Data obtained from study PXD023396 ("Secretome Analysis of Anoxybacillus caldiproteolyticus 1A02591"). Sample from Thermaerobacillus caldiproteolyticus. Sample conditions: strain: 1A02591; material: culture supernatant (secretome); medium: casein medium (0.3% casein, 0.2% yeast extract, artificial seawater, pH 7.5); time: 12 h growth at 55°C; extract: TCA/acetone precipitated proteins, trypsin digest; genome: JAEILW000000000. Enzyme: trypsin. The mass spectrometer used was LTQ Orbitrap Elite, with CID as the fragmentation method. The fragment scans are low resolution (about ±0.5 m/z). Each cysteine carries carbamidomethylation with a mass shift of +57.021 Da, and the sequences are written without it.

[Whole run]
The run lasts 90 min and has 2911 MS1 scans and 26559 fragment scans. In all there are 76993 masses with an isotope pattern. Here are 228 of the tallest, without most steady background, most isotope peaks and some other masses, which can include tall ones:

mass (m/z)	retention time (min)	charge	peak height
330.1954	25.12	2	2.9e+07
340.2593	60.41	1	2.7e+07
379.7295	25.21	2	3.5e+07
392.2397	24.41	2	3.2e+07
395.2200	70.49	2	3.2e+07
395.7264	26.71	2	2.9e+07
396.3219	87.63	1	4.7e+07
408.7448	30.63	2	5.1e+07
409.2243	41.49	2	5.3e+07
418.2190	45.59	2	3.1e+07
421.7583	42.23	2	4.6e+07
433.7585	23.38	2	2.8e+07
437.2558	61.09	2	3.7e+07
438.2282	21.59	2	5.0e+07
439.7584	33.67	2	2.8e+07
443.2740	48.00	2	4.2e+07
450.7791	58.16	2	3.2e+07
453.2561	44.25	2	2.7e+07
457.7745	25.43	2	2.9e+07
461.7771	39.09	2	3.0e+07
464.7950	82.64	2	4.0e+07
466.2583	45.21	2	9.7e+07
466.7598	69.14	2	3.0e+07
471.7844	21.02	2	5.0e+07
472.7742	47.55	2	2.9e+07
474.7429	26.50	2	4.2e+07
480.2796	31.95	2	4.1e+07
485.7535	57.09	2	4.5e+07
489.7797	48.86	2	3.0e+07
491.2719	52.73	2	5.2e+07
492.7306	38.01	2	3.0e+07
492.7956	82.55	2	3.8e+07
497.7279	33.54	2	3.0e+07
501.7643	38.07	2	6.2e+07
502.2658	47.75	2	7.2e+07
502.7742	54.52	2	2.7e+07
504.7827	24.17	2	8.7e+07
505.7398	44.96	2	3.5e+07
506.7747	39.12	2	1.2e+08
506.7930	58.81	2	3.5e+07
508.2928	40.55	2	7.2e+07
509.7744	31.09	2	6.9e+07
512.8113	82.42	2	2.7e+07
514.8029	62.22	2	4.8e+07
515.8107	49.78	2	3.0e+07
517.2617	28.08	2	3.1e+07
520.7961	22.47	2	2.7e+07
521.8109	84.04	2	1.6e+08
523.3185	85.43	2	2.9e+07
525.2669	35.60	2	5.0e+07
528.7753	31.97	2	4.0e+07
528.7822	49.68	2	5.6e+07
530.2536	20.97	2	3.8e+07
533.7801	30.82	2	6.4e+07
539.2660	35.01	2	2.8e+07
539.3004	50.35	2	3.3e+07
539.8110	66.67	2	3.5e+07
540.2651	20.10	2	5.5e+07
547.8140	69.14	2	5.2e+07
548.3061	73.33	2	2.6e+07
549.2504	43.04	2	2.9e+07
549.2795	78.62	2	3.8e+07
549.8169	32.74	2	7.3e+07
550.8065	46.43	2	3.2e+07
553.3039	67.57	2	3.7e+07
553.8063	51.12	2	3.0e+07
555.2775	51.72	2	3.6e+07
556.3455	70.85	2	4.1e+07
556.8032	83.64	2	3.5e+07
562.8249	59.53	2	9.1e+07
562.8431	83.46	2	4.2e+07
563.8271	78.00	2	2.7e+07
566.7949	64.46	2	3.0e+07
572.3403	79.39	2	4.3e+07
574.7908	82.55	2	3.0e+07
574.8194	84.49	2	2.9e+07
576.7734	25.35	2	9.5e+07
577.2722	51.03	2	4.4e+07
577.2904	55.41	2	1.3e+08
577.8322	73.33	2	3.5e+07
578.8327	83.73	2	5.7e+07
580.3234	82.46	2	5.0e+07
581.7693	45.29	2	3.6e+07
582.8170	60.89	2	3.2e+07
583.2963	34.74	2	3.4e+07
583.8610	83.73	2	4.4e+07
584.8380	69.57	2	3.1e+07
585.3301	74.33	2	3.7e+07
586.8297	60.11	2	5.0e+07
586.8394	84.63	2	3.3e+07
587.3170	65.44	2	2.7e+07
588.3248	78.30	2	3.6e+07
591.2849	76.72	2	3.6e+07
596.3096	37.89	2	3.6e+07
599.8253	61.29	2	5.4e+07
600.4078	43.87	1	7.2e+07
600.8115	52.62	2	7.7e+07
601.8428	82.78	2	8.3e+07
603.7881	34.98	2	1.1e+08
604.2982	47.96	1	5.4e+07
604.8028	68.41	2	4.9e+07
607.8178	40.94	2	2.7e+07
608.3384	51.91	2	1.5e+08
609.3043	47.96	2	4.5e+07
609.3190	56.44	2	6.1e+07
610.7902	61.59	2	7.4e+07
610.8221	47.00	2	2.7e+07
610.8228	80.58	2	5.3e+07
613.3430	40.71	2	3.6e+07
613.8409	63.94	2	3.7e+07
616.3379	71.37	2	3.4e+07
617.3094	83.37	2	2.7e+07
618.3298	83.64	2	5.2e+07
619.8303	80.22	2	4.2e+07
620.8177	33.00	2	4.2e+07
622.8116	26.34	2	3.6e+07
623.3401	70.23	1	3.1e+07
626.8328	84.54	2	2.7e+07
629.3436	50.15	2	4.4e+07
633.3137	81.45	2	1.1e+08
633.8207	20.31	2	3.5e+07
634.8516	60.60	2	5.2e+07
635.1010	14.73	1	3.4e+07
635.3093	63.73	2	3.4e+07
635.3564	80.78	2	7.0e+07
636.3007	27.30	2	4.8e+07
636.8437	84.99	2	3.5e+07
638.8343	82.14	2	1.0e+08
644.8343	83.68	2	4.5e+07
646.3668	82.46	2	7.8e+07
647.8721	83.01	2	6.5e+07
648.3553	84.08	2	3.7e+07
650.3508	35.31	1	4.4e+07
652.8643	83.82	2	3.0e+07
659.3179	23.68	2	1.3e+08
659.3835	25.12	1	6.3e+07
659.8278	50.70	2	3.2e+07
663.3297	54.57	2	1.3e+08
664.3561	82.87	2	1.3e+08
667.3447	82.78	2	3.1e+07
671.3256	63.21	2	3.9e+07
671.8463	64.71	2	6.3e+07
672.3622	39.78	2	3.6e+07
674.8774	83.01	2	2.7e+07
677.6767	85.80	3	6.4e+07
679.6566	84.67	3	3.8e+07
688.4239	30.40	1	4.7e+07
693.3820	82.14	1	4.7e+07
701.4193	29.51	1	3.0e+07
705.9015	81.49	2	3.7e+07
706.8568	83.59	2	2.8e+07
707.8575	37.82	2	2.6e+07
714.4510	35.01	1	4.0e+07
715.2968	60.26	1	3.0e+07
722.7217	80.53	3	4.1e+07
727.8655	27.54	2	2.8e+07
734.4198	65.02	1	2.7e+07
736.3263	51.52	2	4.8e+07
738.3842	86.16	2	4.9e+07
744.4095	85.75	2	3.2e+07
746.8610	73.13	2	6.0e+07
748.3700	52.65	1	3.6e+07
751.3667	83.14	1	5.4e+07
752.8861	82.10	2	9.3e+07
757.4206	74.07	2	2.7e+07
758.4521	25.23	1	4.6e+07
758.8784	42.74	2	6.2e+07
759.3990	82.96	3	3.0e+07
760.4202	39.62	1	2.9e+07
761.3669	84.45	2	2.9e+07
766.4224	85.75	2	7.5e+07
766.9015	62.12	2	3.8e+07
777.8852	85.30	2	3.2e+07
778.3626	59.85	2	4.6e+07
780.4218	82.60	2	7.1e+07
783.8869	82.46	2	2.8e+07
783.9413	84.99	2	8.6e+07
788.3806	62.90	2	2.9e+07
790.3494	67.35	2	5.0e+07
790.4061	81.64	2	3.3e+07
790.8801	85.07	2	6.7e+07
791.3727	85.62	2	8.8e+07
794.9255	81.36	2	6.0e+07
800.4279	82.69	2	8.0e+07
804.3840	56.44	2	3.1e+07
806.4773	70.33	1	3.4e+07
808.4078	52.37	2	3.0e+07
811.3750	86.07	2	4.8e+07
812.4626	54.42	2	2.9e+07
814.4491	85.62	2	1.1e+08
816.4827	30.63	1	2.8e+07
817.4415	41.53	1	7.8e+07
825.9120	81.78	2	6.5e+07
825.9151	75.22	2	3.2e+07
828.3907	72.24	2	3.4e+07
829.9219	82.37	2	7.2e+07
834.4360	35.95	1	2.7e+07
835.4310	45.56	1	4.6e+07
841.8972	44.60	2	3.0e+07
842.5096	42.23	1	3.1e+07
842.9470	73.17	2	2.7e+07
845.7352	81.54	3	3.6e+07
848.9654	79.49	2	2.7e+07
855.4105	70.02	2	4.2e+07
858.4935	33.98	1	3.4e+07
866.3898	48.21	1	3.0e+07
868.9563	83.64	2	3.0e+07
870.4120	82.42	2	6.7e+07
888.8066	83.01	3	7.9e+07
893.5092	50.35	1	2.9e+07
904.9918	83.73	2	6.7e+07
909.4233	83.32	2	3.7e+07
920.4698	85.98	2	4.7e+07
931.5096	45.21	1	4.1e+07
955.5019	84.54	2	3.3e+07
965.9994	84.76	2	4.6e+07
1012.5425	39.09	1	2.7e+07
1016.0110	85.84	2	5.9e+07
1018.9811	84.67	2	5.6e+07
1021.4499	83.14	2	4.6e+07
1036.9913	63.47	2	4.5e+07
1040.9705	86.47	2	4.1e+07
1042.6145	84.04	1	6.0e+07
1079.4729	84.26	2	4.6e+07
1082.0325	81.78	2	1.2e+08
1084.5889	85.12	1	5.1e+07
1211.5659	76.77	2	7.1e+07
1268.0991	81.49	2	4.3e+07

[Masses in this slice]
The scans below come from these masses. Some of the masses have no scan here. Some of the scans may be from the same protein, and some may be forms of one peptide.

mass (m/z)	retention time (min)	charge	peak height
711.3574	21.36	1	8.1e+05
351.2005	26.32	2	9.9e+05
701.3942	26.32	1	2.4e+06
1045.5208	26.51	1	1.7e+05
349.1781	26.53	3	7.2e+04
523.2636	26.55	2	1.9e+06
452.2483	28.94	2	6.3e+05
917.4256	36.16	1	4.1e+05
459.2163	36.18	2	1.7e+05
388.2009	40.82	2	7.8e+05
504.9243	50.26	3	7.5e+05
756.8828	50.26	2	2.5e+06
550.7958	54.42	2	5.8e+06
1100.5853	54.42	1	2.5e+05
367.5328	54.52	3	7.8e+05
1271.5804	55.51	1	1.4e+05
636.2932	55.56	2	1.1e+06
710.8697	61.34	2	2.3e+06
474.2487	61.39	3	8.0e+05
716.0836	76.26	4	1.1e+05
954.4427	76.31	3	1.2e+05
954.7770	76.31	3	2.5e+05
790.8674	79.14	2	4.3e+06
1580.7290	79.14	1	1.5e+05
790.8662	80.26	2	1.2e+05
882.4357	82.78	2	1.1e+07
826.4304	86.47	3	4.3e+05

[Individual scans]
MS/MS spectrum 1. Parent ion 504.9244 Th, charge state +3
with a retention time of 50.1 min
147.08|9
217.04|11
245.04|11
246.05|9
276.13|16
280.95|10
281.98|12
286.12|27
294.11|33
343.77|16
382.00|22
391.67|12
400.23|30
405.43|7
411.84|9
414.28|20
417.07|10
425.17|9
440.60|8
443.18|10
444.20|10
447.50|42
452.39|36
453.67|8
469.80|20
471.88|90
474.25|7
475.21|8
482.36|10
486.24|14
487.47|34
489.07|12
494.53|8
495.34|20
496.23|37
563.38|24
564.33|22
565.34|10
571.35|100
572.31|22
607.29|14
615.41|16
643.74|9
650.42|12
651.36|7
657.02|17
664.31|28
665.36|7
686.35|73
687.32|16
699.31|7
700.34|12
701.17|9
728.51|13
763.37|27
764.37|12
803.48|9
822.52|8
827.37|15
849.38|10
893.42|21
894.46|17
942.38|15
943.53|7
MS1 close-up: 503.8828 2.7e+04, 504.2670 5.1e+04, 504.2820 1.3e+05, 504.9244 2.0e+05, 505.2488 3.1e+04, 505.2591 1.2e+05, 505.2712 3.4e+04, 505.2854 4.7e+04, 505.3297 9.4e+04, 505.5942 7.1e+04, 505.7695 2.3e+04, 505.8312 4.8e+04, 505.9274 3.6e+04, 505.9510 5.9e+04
Top candidate: LKDSYGYDPEVVK - 99%
From: Prolyl 4-hydroxylase alpha subunit Fe(2+) 2OG dioxygenase domain-containing protein (HNR31_002374, A0A7V9Z7P5, Thermaerobacillus caldiproteolyticus)
Peak labels: y1 = 147.08, y4 = 474.25, y5 = 571.35, y6 = 686.35, y6++ = 343.77, y7 = 849.38, y7++ = 425.17, y8++ = 453.67, y12++ = 700.34, b5 = 607.29, b6 = 664.31, b7 = 827.37, b7++ = 414.28, b8 = 942.38, b8++ = 471.88, b7-H2O++ = 405.43, y5 13C = 572.31, b6 13C = 665.36, y6 13C = 687.32, b8 13C = 943.53

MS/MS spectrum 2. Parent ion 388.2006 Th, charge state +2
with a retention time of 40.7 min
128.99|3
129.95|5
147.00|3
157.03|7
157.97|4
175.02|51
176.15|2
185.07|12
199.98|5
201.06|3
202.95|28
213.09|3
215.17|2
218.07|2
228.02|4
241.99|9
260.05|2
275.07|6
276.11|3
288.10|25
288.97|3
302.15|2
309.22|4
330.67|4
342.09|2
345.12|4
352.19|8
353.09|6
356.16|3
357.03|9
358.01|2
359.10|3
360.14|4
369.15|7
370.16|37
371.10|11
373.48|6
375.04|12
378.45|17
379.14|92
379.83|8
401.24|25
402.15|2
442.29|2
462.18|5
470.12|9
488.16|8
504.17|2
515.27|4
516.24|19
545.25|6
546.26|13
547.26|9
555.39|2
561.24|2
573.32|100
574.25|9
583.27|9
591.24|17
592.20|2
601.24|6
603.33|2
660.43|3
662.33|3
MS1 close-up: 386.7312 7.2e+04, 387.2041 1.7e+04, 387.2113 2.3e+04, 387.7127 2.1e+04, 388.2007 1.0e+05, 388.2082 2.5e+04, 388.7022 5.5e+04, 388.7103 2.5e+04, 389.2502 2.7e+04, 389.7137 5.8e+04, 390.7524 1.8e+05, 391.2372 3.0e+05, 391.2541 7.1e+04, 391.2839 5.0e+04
Top candidate: DSGDLLR - 99%
From: Prolyl 4-hydroxylase alpha subunit Fe(2+) 2OG dioxygenase domain-containing protein (HNR31_002374, A0A7V9Z7P5, Thermaerobacillus caldiproteolyticus)
Peak labels: y2 = 288.10, y3 = 401.24, y4 = 516.24, y5 = 573.32, b2 = 202.95, b3 = 260.05, b4 = 375.04, b5 = 488.16, b6 = 601.24, y1-H2O = 157.03, b2-H2O = 185.07, b3-H2O = 241.99, b4-H2O = 357.03, b5-H2O = 470.12, b6-H2O = 583.27, y1 or a2 = 175.02, precursor-H2O++ = 379.14, b4-H2O 13C = 358.01, y3 13C = 402.15, y5 13C = 574.25

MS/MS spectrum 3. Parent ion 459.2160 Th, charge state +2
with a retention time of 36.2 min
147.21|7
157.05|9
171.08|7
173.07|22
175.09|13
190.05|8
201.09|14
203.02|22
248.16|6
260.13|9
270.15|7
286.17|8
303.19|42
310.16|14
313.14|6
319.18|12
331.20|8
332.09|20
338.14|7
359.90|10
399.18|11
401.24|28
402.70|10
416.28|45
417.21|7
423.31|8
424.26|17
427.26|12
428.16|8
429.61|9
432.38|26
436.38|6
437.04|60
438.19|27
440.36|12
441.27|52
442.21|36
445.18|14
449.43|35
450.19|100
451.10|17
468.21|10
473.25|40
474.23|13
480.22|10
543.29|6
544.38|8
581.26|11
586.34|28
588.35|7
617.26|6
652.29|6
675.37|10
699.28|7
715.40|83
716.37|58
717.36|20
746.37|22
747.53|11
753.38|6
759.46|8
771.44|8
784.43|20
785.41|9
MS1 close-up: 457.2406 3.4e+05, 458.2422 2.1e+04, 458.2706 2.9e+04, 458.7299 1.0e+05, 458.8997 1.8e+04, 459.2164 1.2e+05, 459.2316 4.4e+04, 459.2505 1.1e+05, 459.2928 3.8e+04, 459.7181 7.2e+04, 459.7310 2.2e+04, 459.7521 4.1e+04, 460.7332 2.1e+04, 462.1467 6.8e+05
Top candidate: SDEIYYK - 98%
From: Prolyl 4-hydroxylase alpha subunit Fe(2+) 2OG dioxygenase domain-containing protein (HNR31_002374, A0A7V9Z7P5, Thermaerobacillus caldiproteolyticus)
Peak labels: y1 = 147.21, y2 = 310.16, y3 = 473.25, y4 = 586.34, y5 = 715.40, b2 = 203.02, b3 = 332.09, b4 = 445.18, b6 = 771.44, b4-H2O = 427.26, b6-H2O = 753.38, a2 = 175.09, precursor-H2O++ = 450.19, y3 13C = 474.23

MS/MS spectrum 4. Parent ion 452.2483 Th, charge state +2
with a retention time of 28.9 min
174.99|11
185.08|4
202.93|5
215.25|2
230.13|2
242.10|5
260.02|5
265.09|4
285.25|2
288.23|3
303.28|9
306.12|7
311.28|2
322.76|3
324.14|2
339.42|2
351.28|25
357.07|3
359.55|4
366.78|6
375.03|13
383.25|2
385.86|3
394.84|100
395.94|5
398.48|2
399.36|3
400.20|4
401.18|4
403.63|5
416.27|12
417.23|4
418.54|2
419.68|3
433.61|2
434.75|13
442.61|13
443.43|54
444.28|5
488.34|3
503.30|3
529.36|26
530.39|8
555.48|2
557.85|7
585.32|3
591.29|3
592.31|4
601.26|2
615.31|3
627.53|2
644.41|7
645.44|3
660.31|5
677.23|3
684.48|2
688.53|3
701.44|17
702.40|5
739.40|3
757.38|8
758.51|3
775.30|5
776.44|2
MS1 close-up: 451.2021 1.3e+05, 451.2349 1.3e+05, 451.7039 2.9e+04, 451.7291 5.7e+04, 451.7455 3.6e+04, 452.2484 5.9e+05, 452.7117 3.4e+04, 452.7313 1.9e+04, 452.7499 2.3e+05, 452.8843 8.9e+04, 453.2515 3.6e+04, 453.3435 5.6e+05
Against scan 2, this peptide measures about 128.10 Da heavier. Recurring here: scan 2's b3, b4 and b6. Shifted by that mass: scan 2's y2 to 416.27 (y3 here), y3 to 529.36 (y4 here), y4 to 644.41 (y5 here), y5 to 701.44 (y6 here).
Top candidate: DSGDLLRK - 99%
From: Prolyl 4-hydroxylase alpha subunit Fe(2+) 2OG dioxygenase domain-containing protein (HNR31_002374, A0A7V9Z7P5, Thermaerobacillus caldiproteolyticus)
Peak labels: y2 = 303.28, y3 = 416.27, y4 = 529.36, y5 = 644.41, y6 = 701.44, y6++ = 351.28, y7++ = 394.84, b3 = 260.02, b4 = 375.03, b6 = 601.26, b7 = 757.38, b2-H2O = 185.08, b3-H2O = 242.10, b4-H2O = 357.07, b7-H2O = 739.40, a2 = 174.99, precursor-H2O++ = 443.43, y3 13C = 417.23, y4 13C = 530.39, y5 13C = 645.44, y6 13C = 702.40, b7 13C = 758.51

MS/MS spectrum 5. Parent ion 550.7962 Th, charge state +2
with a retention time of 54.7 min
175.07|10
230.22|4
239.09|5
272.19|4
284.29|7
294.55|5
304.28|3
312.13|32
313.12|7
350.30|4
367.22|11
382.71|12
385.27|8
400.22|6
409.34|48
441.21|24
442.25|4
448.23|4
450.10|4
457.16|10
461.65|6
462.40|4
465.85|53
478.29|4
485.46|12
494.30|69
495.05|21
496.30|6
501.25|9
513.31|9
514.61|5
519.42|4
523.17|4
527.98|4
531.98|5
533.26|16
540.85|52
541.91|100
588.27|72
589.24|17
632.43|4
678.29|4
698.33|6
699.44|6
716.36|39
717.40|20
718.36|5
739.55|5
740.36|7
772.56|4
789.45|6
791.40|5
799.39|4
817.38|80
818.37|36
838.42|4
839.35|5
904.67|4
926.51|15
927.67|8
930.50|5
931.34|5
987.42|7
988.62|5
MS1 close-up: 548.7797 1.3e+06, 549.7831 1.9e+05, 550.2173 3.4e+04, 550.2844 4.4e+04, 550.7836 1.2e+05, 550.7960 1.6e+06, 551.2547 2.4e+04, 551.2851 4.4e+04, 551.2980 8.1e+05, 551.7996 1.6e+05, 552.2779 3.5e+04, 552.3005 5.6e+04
Top candidate: IGITQFEHR - 99%
From: Prolyl 4-hydroxylase alpha subunit Fe(2+) 2OG dioxygenase domain-containing protein (HNR31_002374, A0A7V9Z7P5, Thermaerobacillus caldiproteolyticus)
Peak labels: y1 = 175.07, y2 = 312.13, y3 = 441.21, y4 = 588.27, y5 = 716.36, y6 = 817.38, y6++ = 409.34, y7 = 930.50, y7++ = 465.85, y8 = 987.42, y8++ = 494.30, b3 = 284.29, b4 = 385.27, b5 = 513.31, b7 = 789.45, b8 = 926.51, y5-H2O = 698.33, y6-H2O = 799.39, y8-H2O++ = 485.46, b4-H2O = 367.22, b5-NH3 = 496.30, precursor-H2O++ = 541.91, y3 13C = 442.25, y4 13C = 589.24, y5 13C = 717.40, y6 13C = 818.37, b8 13C = 927.67

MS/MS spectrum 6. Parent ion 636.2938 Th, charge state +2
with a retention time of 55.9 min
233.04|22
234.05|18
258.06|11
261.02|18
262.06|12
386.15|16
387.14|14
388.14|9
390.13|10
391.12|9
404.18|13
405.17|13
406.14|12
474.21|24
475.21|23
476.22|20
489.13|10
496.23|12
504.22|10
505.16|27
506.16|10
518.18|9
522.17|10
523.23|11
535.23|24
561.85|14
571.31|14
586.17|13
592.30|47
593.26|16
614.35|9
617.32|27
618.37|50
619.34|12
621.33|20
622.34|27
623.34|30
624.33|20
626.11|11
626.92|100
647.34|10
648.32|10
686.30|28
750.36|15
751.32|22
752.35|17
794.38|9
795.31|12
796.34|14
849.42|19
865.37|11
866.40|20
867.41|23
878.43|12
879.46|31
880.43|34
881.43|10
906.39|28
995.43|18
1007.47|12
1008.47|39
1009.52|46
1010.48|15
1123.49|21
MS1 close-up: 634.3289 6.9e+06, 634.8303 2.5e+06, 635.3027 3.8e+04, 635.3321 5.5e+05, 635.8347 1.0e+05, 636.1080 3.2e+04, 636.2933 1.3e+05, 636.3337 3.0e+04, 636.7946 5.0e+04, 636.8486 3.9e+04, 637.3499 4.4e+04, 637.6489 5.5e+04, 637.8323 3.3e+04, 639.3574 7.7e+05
Against scan 1, this peptide measures about 241.18 Da lighter. Shared peaks include that scan's y4, y5, y6 and y7. Moved by the same mass: that scan's b7 to 586.17 (b5 here).
Top candidate: DSYGYDPEVVK - 99%
From: Prolyl 4-hydroxylase alpha subunit Fe(2+) 2OG dioxygenase domain-containing protein (HNR31_002374, A0A7V9Z7P5, Thermaerobacillus caldiproteolyticus)
Peak labels: y4 = 474.21, y5 = 571.31, y6 = 686.30, y7 = 849.42, y8 = 906.39, y9++ = 535.23, b5 = 586.17, b4-H2O = 405.17, b9-H2O = 1008.47, precursor-H2O++ = 626.92

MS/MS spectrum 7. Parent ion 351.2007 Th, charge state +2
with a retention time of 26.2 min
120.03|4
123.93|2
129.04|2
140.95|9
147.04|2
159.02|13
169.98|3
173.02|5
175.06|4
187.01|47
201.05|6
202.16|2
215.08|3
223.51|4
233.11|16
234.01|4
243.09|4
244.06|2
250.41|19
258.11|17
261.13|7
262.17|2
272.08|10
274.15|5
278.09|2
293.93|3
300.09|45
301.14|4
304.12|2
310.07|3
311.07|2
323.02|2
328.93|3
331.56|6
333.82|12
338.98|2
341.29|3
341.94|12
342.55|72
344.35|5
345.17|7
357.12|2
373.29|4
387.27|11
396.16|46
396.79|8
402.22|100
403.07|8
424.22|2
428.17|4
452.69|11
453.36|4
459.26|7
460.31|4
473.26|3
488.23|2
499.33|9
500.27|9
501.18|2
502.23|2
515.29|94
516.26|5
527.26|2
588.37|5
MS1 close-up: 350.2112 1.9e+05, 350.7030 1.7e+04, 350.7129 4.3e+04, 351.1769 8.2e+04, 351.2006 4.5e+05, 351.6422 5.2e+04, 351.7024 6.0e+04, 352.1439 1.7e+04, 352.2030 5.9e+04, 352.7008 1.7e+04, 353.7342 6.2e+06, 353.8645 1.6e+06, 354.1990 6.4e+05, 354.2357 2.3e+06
Top candidate: GEIGAVR - 99%
From: Prolyl 4-hydroxylase alpha subunit Fe(2+) 2OG dioxygenase domain-containing protein (HNR31_002374, A0A7V9Z7P5, Thermaerobacillus caldiproteolyticus)
Peak labels: y1 = 175.06, y2 = 274.15, y3 = 345.17, y4 = 402.22, y5 = 515.29, y5++ = 258.11, b2 = 187.01, b3 = 300.09, b4 = 357.12, b5 = 428.17, b6 = 527.26, a2 = 159.02, a3 = 272.08, precursor-H2O++ = 342.55, y4 13C = 403.07, y5 13C = 516.26

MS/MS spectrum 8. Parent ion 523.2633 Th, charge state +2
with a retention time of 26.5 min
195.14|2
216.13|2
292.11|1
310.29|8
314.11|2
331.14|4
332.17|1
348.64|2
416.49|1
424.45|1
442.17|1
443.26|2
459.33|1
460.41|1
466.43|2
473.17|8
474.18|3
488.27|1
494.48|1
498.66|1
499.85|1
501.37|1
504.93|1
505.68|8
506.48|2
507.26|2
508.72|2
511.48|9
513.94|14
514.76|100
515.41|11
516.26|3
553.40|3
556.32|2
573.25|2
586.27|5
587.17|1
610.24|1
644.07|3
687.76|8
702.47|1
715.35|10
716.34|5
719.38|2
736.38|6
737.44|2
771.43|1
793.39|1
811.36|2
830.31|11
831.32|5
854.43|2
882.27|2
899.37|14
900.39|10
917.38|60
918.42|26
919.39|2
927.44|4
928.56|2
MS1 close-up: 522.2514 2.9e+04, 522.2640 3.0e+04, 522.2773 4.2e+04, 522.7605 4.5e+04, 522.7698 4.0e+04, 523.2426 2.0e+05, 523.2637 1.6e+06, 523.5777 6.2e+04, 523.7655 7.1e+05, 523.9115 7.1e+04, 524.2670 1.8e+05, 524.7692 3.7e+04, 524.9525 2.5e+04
Against scan 3, the neutral mass is about 128.09 Da heavier. Shared peaks include scan 3's y2, y3, y4 and y5. Moved by the same mass: that scan's b2 to 331.14 (b3 here), b4 to 573.25 (b5 here), b6 to 899.37 (b7 here).
Top candidate: KSDEIYYK - 99%
From: Prolyl 4-hydroxylase alpha subunit Fe(2+) 2OG dioxygenase domain-containing protein (HNR31_002374, A0A7V9Z7P5, Thermaerobacillus caldiproteolyticus)
Peak labels: y2 = 310.29, y3 = 473.17, y4 = 586.27, y5 = 715.35, y6 = 830.31, y7 = 917.38, b3 = 331.14, b5 = 573.25, b6 = 736.38, b7 = 899.37, b5-NH3 = 556.32, b6-NH3 = 719.38, b7-NH3 = 882.27, precursor-H2O++ = 513.94, y3 13C = 474.18, y4 13C = 587.17, y5 13C = 716.34, b6 13C = 737.44, y6 13C = 831.32, y7 13C = 918.42

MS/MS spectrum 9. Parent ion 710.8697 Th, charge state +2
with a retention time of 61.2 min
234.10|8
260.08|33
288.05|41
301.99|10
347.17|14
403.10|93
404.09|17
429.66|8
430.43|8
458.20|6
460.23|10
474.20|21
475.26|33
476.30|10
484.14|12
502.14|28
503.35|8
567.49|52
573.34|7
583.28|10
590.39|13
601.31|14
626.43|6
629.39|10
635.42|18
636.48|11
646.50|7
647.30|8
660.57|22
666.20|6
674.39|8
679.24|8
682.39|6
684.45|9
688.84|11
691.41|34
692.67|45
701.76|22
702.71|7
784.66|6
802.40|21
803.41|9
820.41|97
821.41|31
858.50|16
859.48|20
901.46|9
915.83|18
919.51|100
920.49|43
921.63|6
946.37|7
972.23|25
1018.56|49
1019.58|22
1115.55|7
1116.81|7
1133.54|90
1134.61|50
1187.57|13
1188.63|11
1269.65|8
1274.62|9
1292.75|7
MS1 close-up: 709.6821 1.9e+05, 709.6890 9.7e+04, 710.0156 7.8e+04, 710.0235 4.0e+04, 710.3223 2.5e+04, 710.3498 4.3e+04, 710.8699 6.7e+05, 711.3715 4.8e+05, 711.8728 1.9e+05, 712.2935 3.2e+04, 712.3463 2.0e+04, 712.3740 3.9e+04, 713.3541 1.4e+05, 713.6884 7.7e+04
Top candidate: TWDVVETDKLSK - 99%
From: Prolyl 4-hydroxylase alpha subunit Fe(2+) 2OG dioxygenase domain-containing protein (HNR31_002374, A0A7V9Z7P5, Thermaerobacillus caldiproteolyticus)
Peak labels: y2 = 234.10, y3 = 347.17, y4 = 475.26, y5 = 590.39, y6 = 691.41, y7 = 820.41, y8 = 919.51, y8++ = 460.23, y9 = 1018.56, y10 = 1133.54, y10++ = 567.49, y11++ = 660.57, b2 = 288.05, b3 = 403.10, b4 = 502.14, b5 = 601.31, b8 = 946.37, b10 = 1187.57, b11 = 1274.62, y4-NH3 = 458.20, y6-NH3 = 674.39, y7-H2O = 802.40, y8-H2O = 901.46, y10-H2O = 1115.55, b4-H2O = 484.14, b5-H2O = 583.28, a2 = 260.08, a4 = 474.20, precursor-H2O++ = 701.76, b3 13C = 404.09, y4 13C = 476.30, y7 13C = 821.41, y8 13C = 920.49, y9 13C = 1019.58, y10 13C = 1134.61, b10 13C = 1188.63

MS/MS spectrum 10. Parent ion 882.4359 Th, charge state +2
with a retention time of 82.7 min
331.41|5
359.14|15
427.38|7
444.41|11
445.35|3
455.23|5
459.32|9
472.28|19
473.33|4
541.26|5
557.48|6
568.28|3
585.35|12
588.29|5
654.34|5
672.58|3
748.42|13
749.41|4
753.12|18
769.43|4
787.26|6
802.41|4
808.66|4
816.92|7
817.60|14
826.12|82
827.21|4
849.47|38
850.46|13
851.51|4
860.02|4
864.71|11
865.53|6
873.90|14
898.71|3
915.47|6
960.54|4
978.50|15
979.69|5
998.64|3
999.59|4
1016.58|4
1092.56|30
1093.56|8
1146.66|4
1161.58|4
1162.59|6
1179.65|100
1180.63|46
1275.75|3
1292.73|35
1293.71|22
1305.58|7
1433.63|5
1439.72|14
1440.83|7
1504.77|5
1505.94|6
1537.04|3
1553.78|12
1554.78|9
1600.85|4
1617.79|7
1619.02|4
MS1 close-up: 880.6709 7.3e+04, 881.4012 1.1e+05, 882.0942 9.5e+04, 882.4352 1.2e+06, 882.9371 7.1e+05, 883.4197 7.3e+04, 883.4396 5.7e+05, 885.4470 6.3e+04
Top candidate: IPNFLSNETCEQALK - 99%
From: Prolyl 4-hydroxylase alpha subunit Fe(2+) 2OG dioxygenase domain-containing protein (HNR31_002374, A0A7V9Z7P5, Thermaerobacillus caldiproteolyticus)
Peak labels: y3 = 331.41, y4 = 459.32, y5 = 588.29, y6 = 748.42, y7 = 849.47, y8 = 978.50, y9 = 1092.56, y10 = 1179.65, y11 = 1292.73, y12 = 1439.72, y13 = 1553.78, y14++ = 826.12, b4 = 472.28, b5 = 585.35, b8 = 915.47, b9 = 1016.58, b11 = 1305.58, b12 = 1433.63, b13 = 1504.77, b14 = 1617.79, y8-H2O = 960.54, y10-H2O = 1161.58, y10-NH3 = 1162.59, b4-NH3 = 455.23, b5-NH3 = 568.28, b6-H2O = 654.34, b7-NH3 = 769.43, b9-H2O = 998.64, b9-NH3 = 999.59, b14-NH3 = 1600.85, a4 = 444.41, a5 = 557.48, b4 13C = 473.33, y6 13C = 749.41, y7 13C = 850.46, y8 13C = 979.69, y9 13C = 1093.56, y10 13C = 1180.63, y11 13C = 1293.71, y12 13C = 1440.83, y13 13C = 1554.78

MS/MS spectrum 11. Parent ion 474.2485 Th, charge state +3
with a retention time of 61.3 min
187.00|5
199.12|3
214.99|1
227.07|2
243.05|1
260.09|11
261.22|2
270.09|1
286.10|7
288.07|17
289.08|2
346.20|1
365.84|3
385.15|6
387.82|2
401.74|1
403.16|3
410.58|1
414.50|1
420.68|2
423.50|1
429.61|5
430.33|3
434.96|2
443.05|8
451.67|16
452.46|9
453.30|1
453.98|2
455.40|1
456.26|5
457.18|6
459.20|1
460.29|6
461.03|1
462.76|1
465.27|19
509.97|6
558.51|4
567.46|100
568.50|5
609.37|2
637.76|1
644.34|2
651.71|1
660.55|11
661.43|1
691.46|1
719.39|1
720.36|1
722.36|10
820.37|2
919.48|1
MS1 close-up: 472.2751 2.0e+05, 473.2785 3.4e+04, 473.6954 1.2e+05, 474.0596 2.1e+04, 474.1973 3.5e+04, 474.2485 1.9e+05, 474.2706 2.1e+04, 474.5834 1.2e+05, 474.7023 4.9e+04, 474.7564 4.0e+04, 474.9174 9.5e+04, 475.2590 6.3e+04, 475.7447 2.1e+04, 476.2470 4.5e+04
Same neutral mass as scan 9, at another charge and at about the same time. The peaks in common include scan 9's b2, b3, y8++, y10++ and y11++.
Top candidate: TWDVVETDKLSK - 99%
From: Prolyl 4-hydroxylase alpha subunit Fe(2+) 2OG dioxygenase domain-containing protein (HNR31_002374, A0A7V9Z7P5, Thermaerobacillus caldiproteolyticus)
Peak labels: y8++ = 460.29, y9++ = 509.97, y10++ = 567.46, y11++ = 660.55, b2 = 288.07, b3 = 403.16, b6++ = 365.84, y4-H2O = 457.18, y10-H2O++ = 558.51, b3-H2O = 385.15, a2 = 260.09, y8-H2O++ or y8-NH3++ = 451.67

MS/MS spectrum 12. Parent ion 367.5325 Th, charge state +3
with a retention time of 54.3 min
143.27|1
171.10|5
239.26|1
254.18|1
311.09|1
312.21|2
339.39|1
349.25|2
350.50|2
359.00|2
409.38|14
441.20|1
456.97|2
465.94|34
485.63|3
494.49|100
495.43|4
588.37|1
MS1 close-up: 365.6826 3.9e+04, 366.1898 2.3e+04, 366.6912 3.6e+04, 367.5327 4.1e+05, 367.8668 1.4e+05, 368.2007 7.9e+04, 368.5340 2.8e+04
The same neutral mass as scan 5, at another charge and at about the same time. Shared peaks include scan 5's y6++, y7++ and y8++.
Top candidate: IGITQFEHR - 99%
From: Prolyl 4-hydroxylase alpha subunit Fe(2+) 2OG dioxygenase domain-containing protein (HNR31_002374, A0A7V9Z7P5, Thermaerobacillus caldiproteolyticus)
Peak labels: y5++ = 359.00, y6++ = 409.38, y7++ = 465.94, y8++ = 494.49, b2 = 171.10

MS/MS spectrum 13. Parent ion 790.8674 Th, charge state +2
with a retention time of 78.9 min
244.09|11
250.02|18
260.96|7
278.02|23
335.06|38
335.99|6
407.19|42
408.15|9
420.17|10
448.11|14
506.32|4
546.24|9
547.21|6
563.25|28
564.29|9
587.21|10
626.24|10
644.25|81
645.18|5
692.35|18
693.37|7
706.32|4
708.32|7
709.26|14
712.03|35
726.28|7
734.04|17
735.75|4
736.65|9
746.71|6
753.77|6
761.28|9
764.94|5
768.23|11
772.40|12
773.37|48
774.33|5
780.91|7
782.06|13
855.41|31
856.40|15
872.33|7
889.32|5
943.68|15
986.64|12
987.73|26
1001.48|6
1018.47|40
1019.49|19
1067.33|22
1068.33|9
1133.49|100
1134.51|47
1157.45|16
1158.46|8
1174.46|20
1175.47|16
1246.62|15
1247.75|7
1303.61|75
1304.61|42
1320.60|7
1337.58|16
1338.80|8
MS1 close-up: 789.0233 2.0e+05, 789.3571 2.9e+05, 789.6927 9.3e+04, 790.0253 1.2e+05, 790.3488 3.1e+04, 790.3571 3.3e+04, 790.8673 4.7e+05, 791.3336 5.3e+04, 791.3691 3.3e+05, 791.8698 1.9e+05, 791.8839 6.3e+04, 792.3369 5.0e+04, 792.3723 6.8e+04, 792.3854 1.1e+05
Top candidate: NYGIDYYEGVYPK - 99%
From: Prolyl 4-hydroxylase alpha subunit Fe(2+) 2OG dioxygenase domain-containing protein (HNR31_002374, A0A7V9Z7P5, Thermaerobacillus caldiproteolyticus)
Peak labels: y2 = 244.09, y3 = 407.19, y4 = 506.32, y6 = 692.35, y7 = 855.41, y8 = 1018.47, y9 = 1133.49, y10 = 1246.62, y11 = 1303.61, y12++ = 734.04, b2 = 278.02, b3 = 335.06, b4 = 448.11, b6 = 726.28, b7 = 889.32, b10 = 1174.46, b11 = 1337.58, b2-NH3 = 260.96, b6-H2O = 708.32, b6-NH3 = 709.26, b7-NH3 = 872.33, b10-NH3 = 1157.45, b11-NH3 = 1320.60, a2 = 250.02, a4 = 420.17, b5-NH3 or y5-NH3 = 546.24, b5 or y5 = 563.25, precursor-H2O++ = 782.06, y3 13C = 408.15, y6 13C = 693.37, y7 13C = 856.40, y8 13C = 1019.49, y9 13C = 1134.51, b10-NH3 13C = 1158.46, b10 13C = 1175.47, y10 13C = 1247.75, y11 13C = 1304.61

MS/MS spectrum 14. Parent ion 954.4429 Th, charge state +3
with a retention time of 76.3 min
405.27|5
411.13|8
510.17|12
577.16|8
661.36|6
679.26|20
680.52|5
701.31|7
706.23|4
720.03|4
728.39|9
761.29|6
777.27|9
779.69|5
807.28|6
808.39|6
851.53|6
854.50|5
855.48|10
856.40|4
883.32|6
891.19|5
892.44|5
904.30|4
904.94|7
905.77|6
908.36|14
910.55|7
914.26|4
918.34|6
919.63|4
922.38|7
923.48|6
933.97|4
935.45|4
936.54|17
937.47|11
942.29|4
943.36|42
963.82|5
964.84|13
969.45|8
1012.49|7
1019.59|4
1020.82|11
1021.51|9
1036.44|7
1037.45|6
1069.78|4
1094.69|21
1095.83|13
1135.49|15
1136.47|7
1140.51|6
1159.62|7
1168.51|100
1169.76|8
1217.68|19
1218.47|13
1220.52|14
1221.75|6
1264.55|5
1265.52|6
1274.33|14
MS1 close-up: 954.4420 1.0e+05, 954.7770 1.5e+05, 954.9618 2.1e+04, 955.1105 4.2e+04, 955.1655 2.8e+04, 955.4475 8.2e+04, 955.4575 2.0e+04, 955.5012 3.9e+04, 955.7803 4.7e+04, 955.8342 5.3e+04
Top candidate: QGELVFFNPQHYHEVQTTEGDTER - 99%
From: Prolyl 4-hydroxylase alpha subunit Fe(2+) 2OG dioxygenase domain-containing protein (HNR31_002374, A0A7V9Z7P5, Thermaerobacillus caldiproteolyticus)
Peak labels: y3 = 405.27, y5 = 577.16, y6 = 706.23, y7 = 807.28, y8 = 908.36, y9 = 1036.44, y10 = 1135.49, y11 = 1264.55, y12++ = 701.31, y14++ = 851.53, y16++ = 963.82, y17++ = 1020.82, y18++ = 1094.69, y19++ = 1168.51, y20++ = 1217.68, y21++ = 1274.33, b8 = 935.45, b5-NH3 = 510.17, b21-NH3++ or b21-H2O++ = 1220.52, y9 13C = 1037.45, y10 13C = 1136.47

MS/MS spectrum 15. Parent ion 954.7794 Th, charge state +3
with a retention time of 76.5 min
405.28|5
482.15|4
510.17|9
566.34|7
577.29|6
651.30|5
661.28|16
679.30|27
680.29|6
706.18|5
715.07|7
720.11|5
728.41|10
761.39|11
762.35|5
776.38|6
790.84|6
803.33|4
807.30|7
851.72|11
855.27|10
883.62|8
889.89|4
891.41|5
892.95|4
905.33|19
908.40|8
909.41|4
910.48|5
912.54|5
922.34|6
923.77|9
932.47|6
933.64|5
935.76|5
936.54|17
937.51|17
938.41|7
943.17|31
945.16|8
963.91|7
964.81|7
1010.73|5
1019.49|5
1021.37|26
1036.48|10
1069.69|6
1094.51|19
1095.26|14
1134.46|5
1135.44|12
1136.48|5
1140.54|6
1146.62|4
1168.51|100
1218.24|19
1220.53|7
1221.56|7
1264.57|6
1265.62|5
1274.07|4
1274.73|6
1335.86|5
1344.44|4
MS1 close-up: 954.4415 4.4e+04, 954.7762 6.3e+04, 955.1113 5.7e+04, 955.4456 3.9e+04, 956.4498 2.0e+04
Top candidate: QGELVFFNPQHYHEVQTTEGDTER selected as M+1 - 80% or QGELVFFN[Deamidated]PQHYHEVQTTEGDTER - 20%
From: Prolyl 4-hydroxylase alpha subunit Fe(2+) 2OG dioxygenase domain-containing protein (HNR31_002374, A0A7V9Z7P5, Thermaerobacillus caldiproteolyticus)
Peak labels (best match): y3 = 405.28, y5 = 577.29, y6 = 706.18, y7 = 807.30, y8 = 908.40, y9 = 1036.48, y10 = 1135.44, y11 = 1264.57, y14++ = 851.72, y16++ = 963.91, y17++ = 1021.37, y18++ = 1094.51, y19++ = 1168.51, y21++ = 1274.07, b5-NH3 = 510.17, b7-H2O = 803.33, b14-H2O++ or b14-NH3++ = 855.27, y8 13C = 909.41, y10 13C = 1136.48, y11 13C = 1265.62

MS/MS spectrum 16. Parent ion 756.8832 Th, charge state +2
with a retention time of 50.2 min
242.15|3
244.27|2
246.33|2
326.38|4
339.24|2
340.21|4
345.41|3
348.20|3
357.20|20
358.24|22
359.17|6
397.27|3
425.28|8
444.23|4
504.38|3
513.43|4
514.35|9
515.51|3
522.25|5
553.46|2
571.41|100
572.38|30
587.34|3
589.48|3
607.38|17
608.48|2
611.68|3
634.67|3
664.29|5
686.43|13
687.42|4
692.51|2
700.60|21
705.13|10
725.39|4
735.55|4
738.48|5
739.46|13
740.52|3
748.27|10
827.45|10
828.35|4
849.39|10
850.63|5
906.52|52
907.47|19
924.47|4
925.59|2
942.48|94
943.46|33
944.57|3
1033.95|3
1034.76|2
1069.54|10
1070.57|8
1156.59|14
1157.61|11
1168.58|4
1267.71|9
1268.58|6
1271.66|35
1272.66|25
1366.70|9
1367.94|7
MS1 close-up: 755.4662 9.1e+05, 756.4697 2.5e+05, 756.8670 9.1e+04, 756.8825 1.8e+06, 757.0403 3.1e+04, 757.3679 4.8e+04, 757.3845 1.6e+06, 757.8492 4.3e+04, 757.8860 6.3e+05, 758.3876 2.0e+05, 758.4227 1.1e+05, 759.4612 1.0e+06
Same neutral mass as scan 1, in a different charge state and at about the same time. Recurring here: that scan's b6, b7, b8, y5, y6, y7, y7++ and y12++.
Top candidate: LKDSYGYDPEVVK - 99%
From: Prolyl 4-hydroxylase alpha subunit Fe(2+) 2OG dioxygenase domain-containing protein (HNR31_002374, A0A7V9Z7P5, Thermaerobacillus caldiproteolyticus)
Peak labels: y2 = 246.33, y3 = 345.41, y5 = 571.41, y6 = 686.43, y7 = 849.39, y7++ = 425.28, y8 = 906.52, y9 = 1069.54, y10 = 1156.59, y11 = 1271.66, y12++ = 700.60, b2 = 242.15, b3 = 357.20, b4 = 444.23, b5 = 607.38, b6 = 664.29, b7 = 827.45, b8 = 942.48, b10 = 1168.58, b11 = 1267.71, b12 = 1366.70, y5-H2O = 553.46, b3-H2O = 339.24, b3-NH3 = 340.21, b5-H2O = 589.48, b8-H2O = 924.47, precursor-H2O++ = 748.27, y5 13C = 572.38, b5 13C = 608.48, y6 13C = 687.42, b7 13C = 828.35, y8 13C = 907.47, b8 13C = 943.46, y9 13C = 1070.57, y10 13C = 1157.61, b11 13C = 1268.58, y11 13C = 1272.66

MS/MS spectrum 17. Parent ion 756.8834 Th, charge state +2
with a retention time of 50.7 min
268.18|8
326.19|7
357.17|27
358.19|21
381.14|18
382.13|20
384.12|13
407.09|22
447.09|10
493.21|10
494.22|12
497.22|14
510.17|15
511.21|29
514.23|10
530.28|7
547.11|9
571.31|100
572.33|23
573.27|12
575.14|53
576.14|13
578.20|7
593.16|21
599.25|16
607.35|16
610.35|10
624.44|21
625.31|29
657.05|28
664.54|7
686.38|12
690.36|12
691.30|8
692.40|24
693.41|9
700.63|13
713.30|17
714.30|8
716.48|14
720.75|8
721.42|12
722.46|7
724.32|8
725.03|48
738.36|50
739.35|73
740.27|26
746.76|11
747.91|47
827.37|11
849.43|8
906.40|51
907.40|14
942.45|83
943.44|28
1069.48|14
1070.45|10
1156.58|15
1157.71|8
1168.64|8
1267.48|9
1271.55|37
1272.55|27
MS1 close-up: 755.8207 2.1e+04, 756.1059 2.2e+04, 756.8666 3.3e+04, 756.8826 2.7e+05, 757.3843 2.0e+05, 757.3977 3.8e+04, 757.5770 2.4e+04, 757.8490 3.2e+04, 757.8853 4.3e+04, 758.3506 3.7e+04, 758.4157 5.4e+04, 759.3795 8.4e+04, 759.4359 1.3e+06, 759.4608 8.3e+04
The same precursor as scan 16. Recurring here: scan 16's b11, y5, y6, y7, y8, y9, y10 and y11.
Top candidate: LKDSYGYDPEVVK - 99%
From: Prolyl 4-hydroxylase alpha subunit Fe(2+) 2OG dioxygenase domain-containing protein (HNR31_002374, A0A7V9Z7P5, Thermaerobacillus caldiproteolyticus)
Peak labels: y5 = 571.31, y6 = 686.38, y7 = 849.43, y8 = 906.40, y9 = 1069.48, y10 = 1156.58, y11 = 1271.55, b3 = 357.17, b5 = 607.35, b7 = 827.37, b8 = 942.45, b10 = 1168.64, b11 = 1267.48, precursor-H2O++ = 747.91, y5 13C = 572.33, y8 13C = 907.40, b8 13C = 943.44, y9 13C = 1070.45, y10 13C = 1157.71, y11 13C = 1272.55

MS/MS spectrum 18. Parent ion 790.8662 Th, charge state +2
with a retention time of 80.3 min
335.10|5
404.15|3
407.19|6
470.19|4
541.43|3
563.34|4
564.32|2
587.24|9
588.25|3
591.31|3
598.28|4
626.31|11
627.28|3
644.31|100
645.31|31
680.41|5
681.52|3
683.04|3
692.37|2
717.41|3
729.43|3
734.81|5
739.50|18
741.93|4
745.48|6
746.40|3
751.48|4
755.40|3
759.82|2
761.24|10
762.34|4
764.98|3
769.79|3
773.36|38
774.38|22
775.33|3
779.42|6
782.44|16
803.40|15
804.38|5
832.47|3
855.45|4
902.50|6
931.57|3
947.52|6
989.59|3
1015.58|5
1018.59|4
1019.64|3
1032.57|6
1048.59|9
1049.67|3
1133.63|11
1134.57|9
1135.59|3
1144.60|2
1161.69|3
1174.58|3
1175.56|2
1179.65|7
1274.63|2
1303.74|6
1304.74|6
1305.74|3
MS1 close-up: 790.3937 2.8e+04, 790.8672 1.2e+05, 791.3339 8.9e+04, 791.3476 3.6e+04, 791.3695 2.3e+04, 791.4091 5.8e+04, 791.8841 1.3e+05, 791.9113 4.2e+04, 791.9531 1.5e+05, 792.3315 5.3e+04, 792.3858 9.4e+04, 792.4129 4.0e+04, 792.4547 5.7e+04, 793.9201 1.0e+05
Same precursor as scan 13. The peaks in common include that scan's b3, b10, y3, y6, y7, y9 and y11.
Top candidate: NYGIDYYEGVYPK - 90%
From: Prolyl 4-hydroxylase alpha subunit Fe(2+) 2OG dioxygenase domain-containing protein (HNR31_002374, A0A7V9Z7P5, Thermaerobacillus caldiproteolyticus)
Peak labels: y3 = 407.19, y6 = 692.37, y7 = 855.45, y9 = 1133.63, y11 = 1303.74, b3 = 335.10, b10 = 1174.58, y9 13C = 1134.57, b10 13C = 1175.56, y11 13C = 1304.74

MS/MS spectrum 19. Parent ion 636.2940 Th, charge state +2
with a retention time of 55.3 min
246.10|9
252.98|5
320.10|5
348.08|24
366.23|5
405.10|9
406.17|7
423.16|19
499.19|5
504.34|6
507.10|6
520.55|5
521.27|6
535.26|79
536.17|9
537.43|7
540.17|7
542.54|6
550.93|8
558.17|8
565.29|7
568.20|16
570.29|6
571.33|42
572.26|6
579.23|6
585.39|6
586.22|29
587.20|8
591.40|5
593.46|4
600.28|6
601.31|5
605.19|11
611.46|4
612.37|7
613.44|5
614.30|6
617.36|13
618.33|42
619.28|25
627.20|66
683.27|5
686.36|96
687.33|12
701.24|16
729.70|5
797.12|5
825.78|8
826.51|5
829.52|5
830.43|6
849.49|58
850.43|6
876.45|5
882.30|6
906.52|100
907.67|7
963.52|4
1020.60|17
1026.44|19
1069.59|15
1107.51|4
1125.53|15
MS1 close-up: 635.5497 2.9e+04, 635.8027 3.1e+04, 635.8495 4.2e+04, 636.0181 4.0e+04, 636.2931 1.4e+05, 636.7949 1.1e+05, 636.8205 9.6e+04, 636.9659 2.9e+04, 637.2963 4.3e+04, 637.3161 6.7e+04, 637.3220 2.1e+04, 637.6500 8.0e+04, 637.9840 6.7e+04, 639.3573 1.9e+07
The same precursor as scan 6. Shared peaks include scan 6's b5, y5, y6, y7, y8 and y9++.
Top candidate: DSYGYDPEVVK - 99%
From: Prolyl 4-hydroxylase alpha subunit Fe(2+) 2OG dioxygenase domain-containing protein (HNR31_002374, A0A7V9Z7P5, Thermaerobacillus caldiproteolyticus)
Peak labels: y2 = 246.10, y5 = 571.33, y6 = 686.36, y7 = 849.49, y8 = 906.52, y9 = 1069.59, y9++ = 535.26, b3 = 366.23, b4 = 423.16, b5 = 586.22, b6 = 701.24, b9 = 1026.44, b10 = 1125.53, b3-H2O = 348.08, b4-H2O = 405.10, b5-H2O = 568.20, b6-H2O = 683.27, b10-H2O = 1107.51, precursor-H2O++ = 627.20, y5 13C = 572.26, b5 13C = 587.20, y6 13C = 687.33, y7 13C = 850.43, y8 13C = 907.67

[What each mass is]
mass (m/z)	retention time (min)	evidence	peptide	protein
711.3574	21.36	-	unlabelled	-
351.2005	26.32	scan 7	GEIGAVR	Prolyl 4-hydroxylase alpha subunit Fe(2+) 2OG dioxygenase domain-containing protein (A0A7V9Z7P5)
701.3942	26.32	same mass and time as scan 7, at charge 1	GEIGAVR	Prolyl 4-hydroxylase alpha subunit Fe(2+) 2OG dioxygenase domain-containing protein (A0A7V9Z7P5)
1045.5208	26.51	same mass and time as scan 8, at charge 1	KSDEIYYK	Prolyl 4-hydroxylase alpha subunit Fe(2+) 2OG dioxygenase domain-containing protein (A0A7V9Z7P5)
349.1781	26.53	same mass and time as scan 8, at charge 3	KSDEIYYK	Prolyl 4-hydroxylase alpha subunit Fe(2+) 2OG dioxygenase domain-containing protein (A0A7V9Z7P5)
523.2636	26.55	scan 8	KSDEIYYK	Prolyl 4-hydroxylase alpha subunit Fe(2+) 2OG dioxygenase domain-containing protein (A0A7V9Z7P5)
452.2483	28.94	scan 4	DSGDLLRK	Prolyl 4-hydroxylase alpha subunit Fe(2+) 2OG dioxygenase domain-containing protein (A0A7V9Z7P5)
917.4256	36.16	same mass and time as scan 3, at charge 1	SDEIYYK	Prolyl 4-hydroxylase alpha subunit Fe(2+) 2OG dioxygenase domain-containing protein (A0A7V9Z7P5)
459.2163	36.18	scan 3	SDEIYYK	Prolyl 4-hydroxylase alpha subunit Fe(2+) 2OG dioxygenase domain-containing protein (A0A7V9Z7P5)
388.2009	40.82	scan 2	DSGDLLR	Prolyl 4-hydroxylase alpha subunit Fe(2+) 2OG dioxygenase domain-containing protein (A0A7V9Z7P5)
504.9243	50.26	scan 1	LKDSYGYDPEVVK	Prolyl 4-hydroxylase alpha subunit Fe(2+) 2OG dioxygenase domain-containing protein (A0A7V9Z7P5)
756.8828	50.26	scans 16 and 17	LKDSYGYDPEVVK	Prolyl 4-hydroxylase alpha subunit Fe(2+) 2OG dioxygenase domain-containing protein (A0A7V9Z7P5)
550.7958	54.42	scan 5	IGITQFEHR	Prolyl 4-hydroxylase alpha subunit Fe(2+) 2OG dioxygenase domain-containing protein (A0A7V9Z7P5)
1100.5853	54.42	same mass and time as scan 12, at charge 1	IGITQFEHR	Prolyl 4-hydroxylase alpha subunit Fe(2+) 2OG dioxygenase domain-containing protein (A0A7V9Z7P5)
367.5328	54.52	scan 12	IGITQFEHR	Prolyl 4-hydroxylase alpha subunit Fe(2+) 2OG dioxygenase domain-containing protein (A0A7V9Z7P5)
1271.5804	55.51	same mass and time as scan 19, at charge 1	DSYGYDPEVVK	Prolyl 4-hydroxylase alpha subunit Fe(2+) 2OG dioxygenase domain-containing protein (A0A7V9Z7P5)
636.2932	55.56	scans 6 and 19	DSYGYDPEVVK	Prolyl 4-hydroxylase alpha subunit Fe(2+) 2OG dioxygenase domain-containing protein (A0A7V9Z7P5)
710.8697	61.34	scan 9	TWDVVETDKLSK	Prolyl 4-hydroxylase alpha subunit Fe(2+) 2OG dioxygenase domain-containing protein (A0A7V9Z7P5)
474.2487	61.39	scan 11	TWDVVETDKLSK	Prolyl 4-hydroxylase alpha subunit Fe(2+) 2OG dioxygenase domain-containing protein (A0A7V9Z7P5)
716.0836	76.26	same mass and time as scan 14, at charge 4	QGELVFFNPQHYHEVQTTEGDTER	Prolyl 4-hydroxylase alpha subunit Fe(2+) 2OG dioxygenase domain-containing protein (A0A7V9Z7P5)
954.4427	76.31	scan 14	QGELVFFNPQHYHEVQTTEGDTER	Prolyl 4-hydroxylase alpha subunit Fe(2+) 2OG dioxygenase domain-containing protein (A0A7V9Z7P5)
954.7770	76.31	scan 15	QGELVFFNPQHYHEVQTTEGDTER selected as M+1 (uncertain)	Prolyl 4-hydroxylase alpha subunit Fe(2+) 2OG dioxygenase domain-containing protein (A0A7V9Z7P5)
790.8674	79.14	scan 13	NYGIDYYEGVYPK	Prolyl 4-hydroxylase alpha subunit Fe(2+) 2OG dioxygenase domain-containing protein (A0A7V9Z7P5)
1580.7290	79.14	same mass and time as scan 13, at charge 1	NYGIDYYEGVYPK	Prolyl 4-hydroxylase alpha subunit Fe(2+) 2OG dioxygenase domain-containing protein (A0A7V9Z7P5)
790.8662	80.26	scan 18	NYGIDYYEGVYPK	Prolyl 4-hydroxylase alpha subunit Fe(2+) 2OG dioxygenase domain-containing protein (A0A7V9Z7P5)
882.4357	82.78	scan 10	IPNFLSNETCEQALK	Prolyl 4-hydroxylase alpha subunit Fe(2+) 2OG dioxygenase domain-containing protein (A0A7V9Z7P5)
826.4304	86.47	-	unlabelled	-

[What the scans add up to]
- Scans 1, 2, 3, 4, 5, 6, 7, 8, 9, 10, 11, 12, 13, 14, 15, 16, 17, 18 and 19: 12 peptides of Prolyl 4-hydroxylase alpha subunit Fe(2+) 2OG dioxygenase domain-containing protein (HNR31_002374, A0A7V9Z7P5, Thermaerobacillus caldiproteolyticus). These scans cover residues 8-19, 28-49, 53-65, 69-77, 103-110, 196-216 and 227-250 of its 269 residues.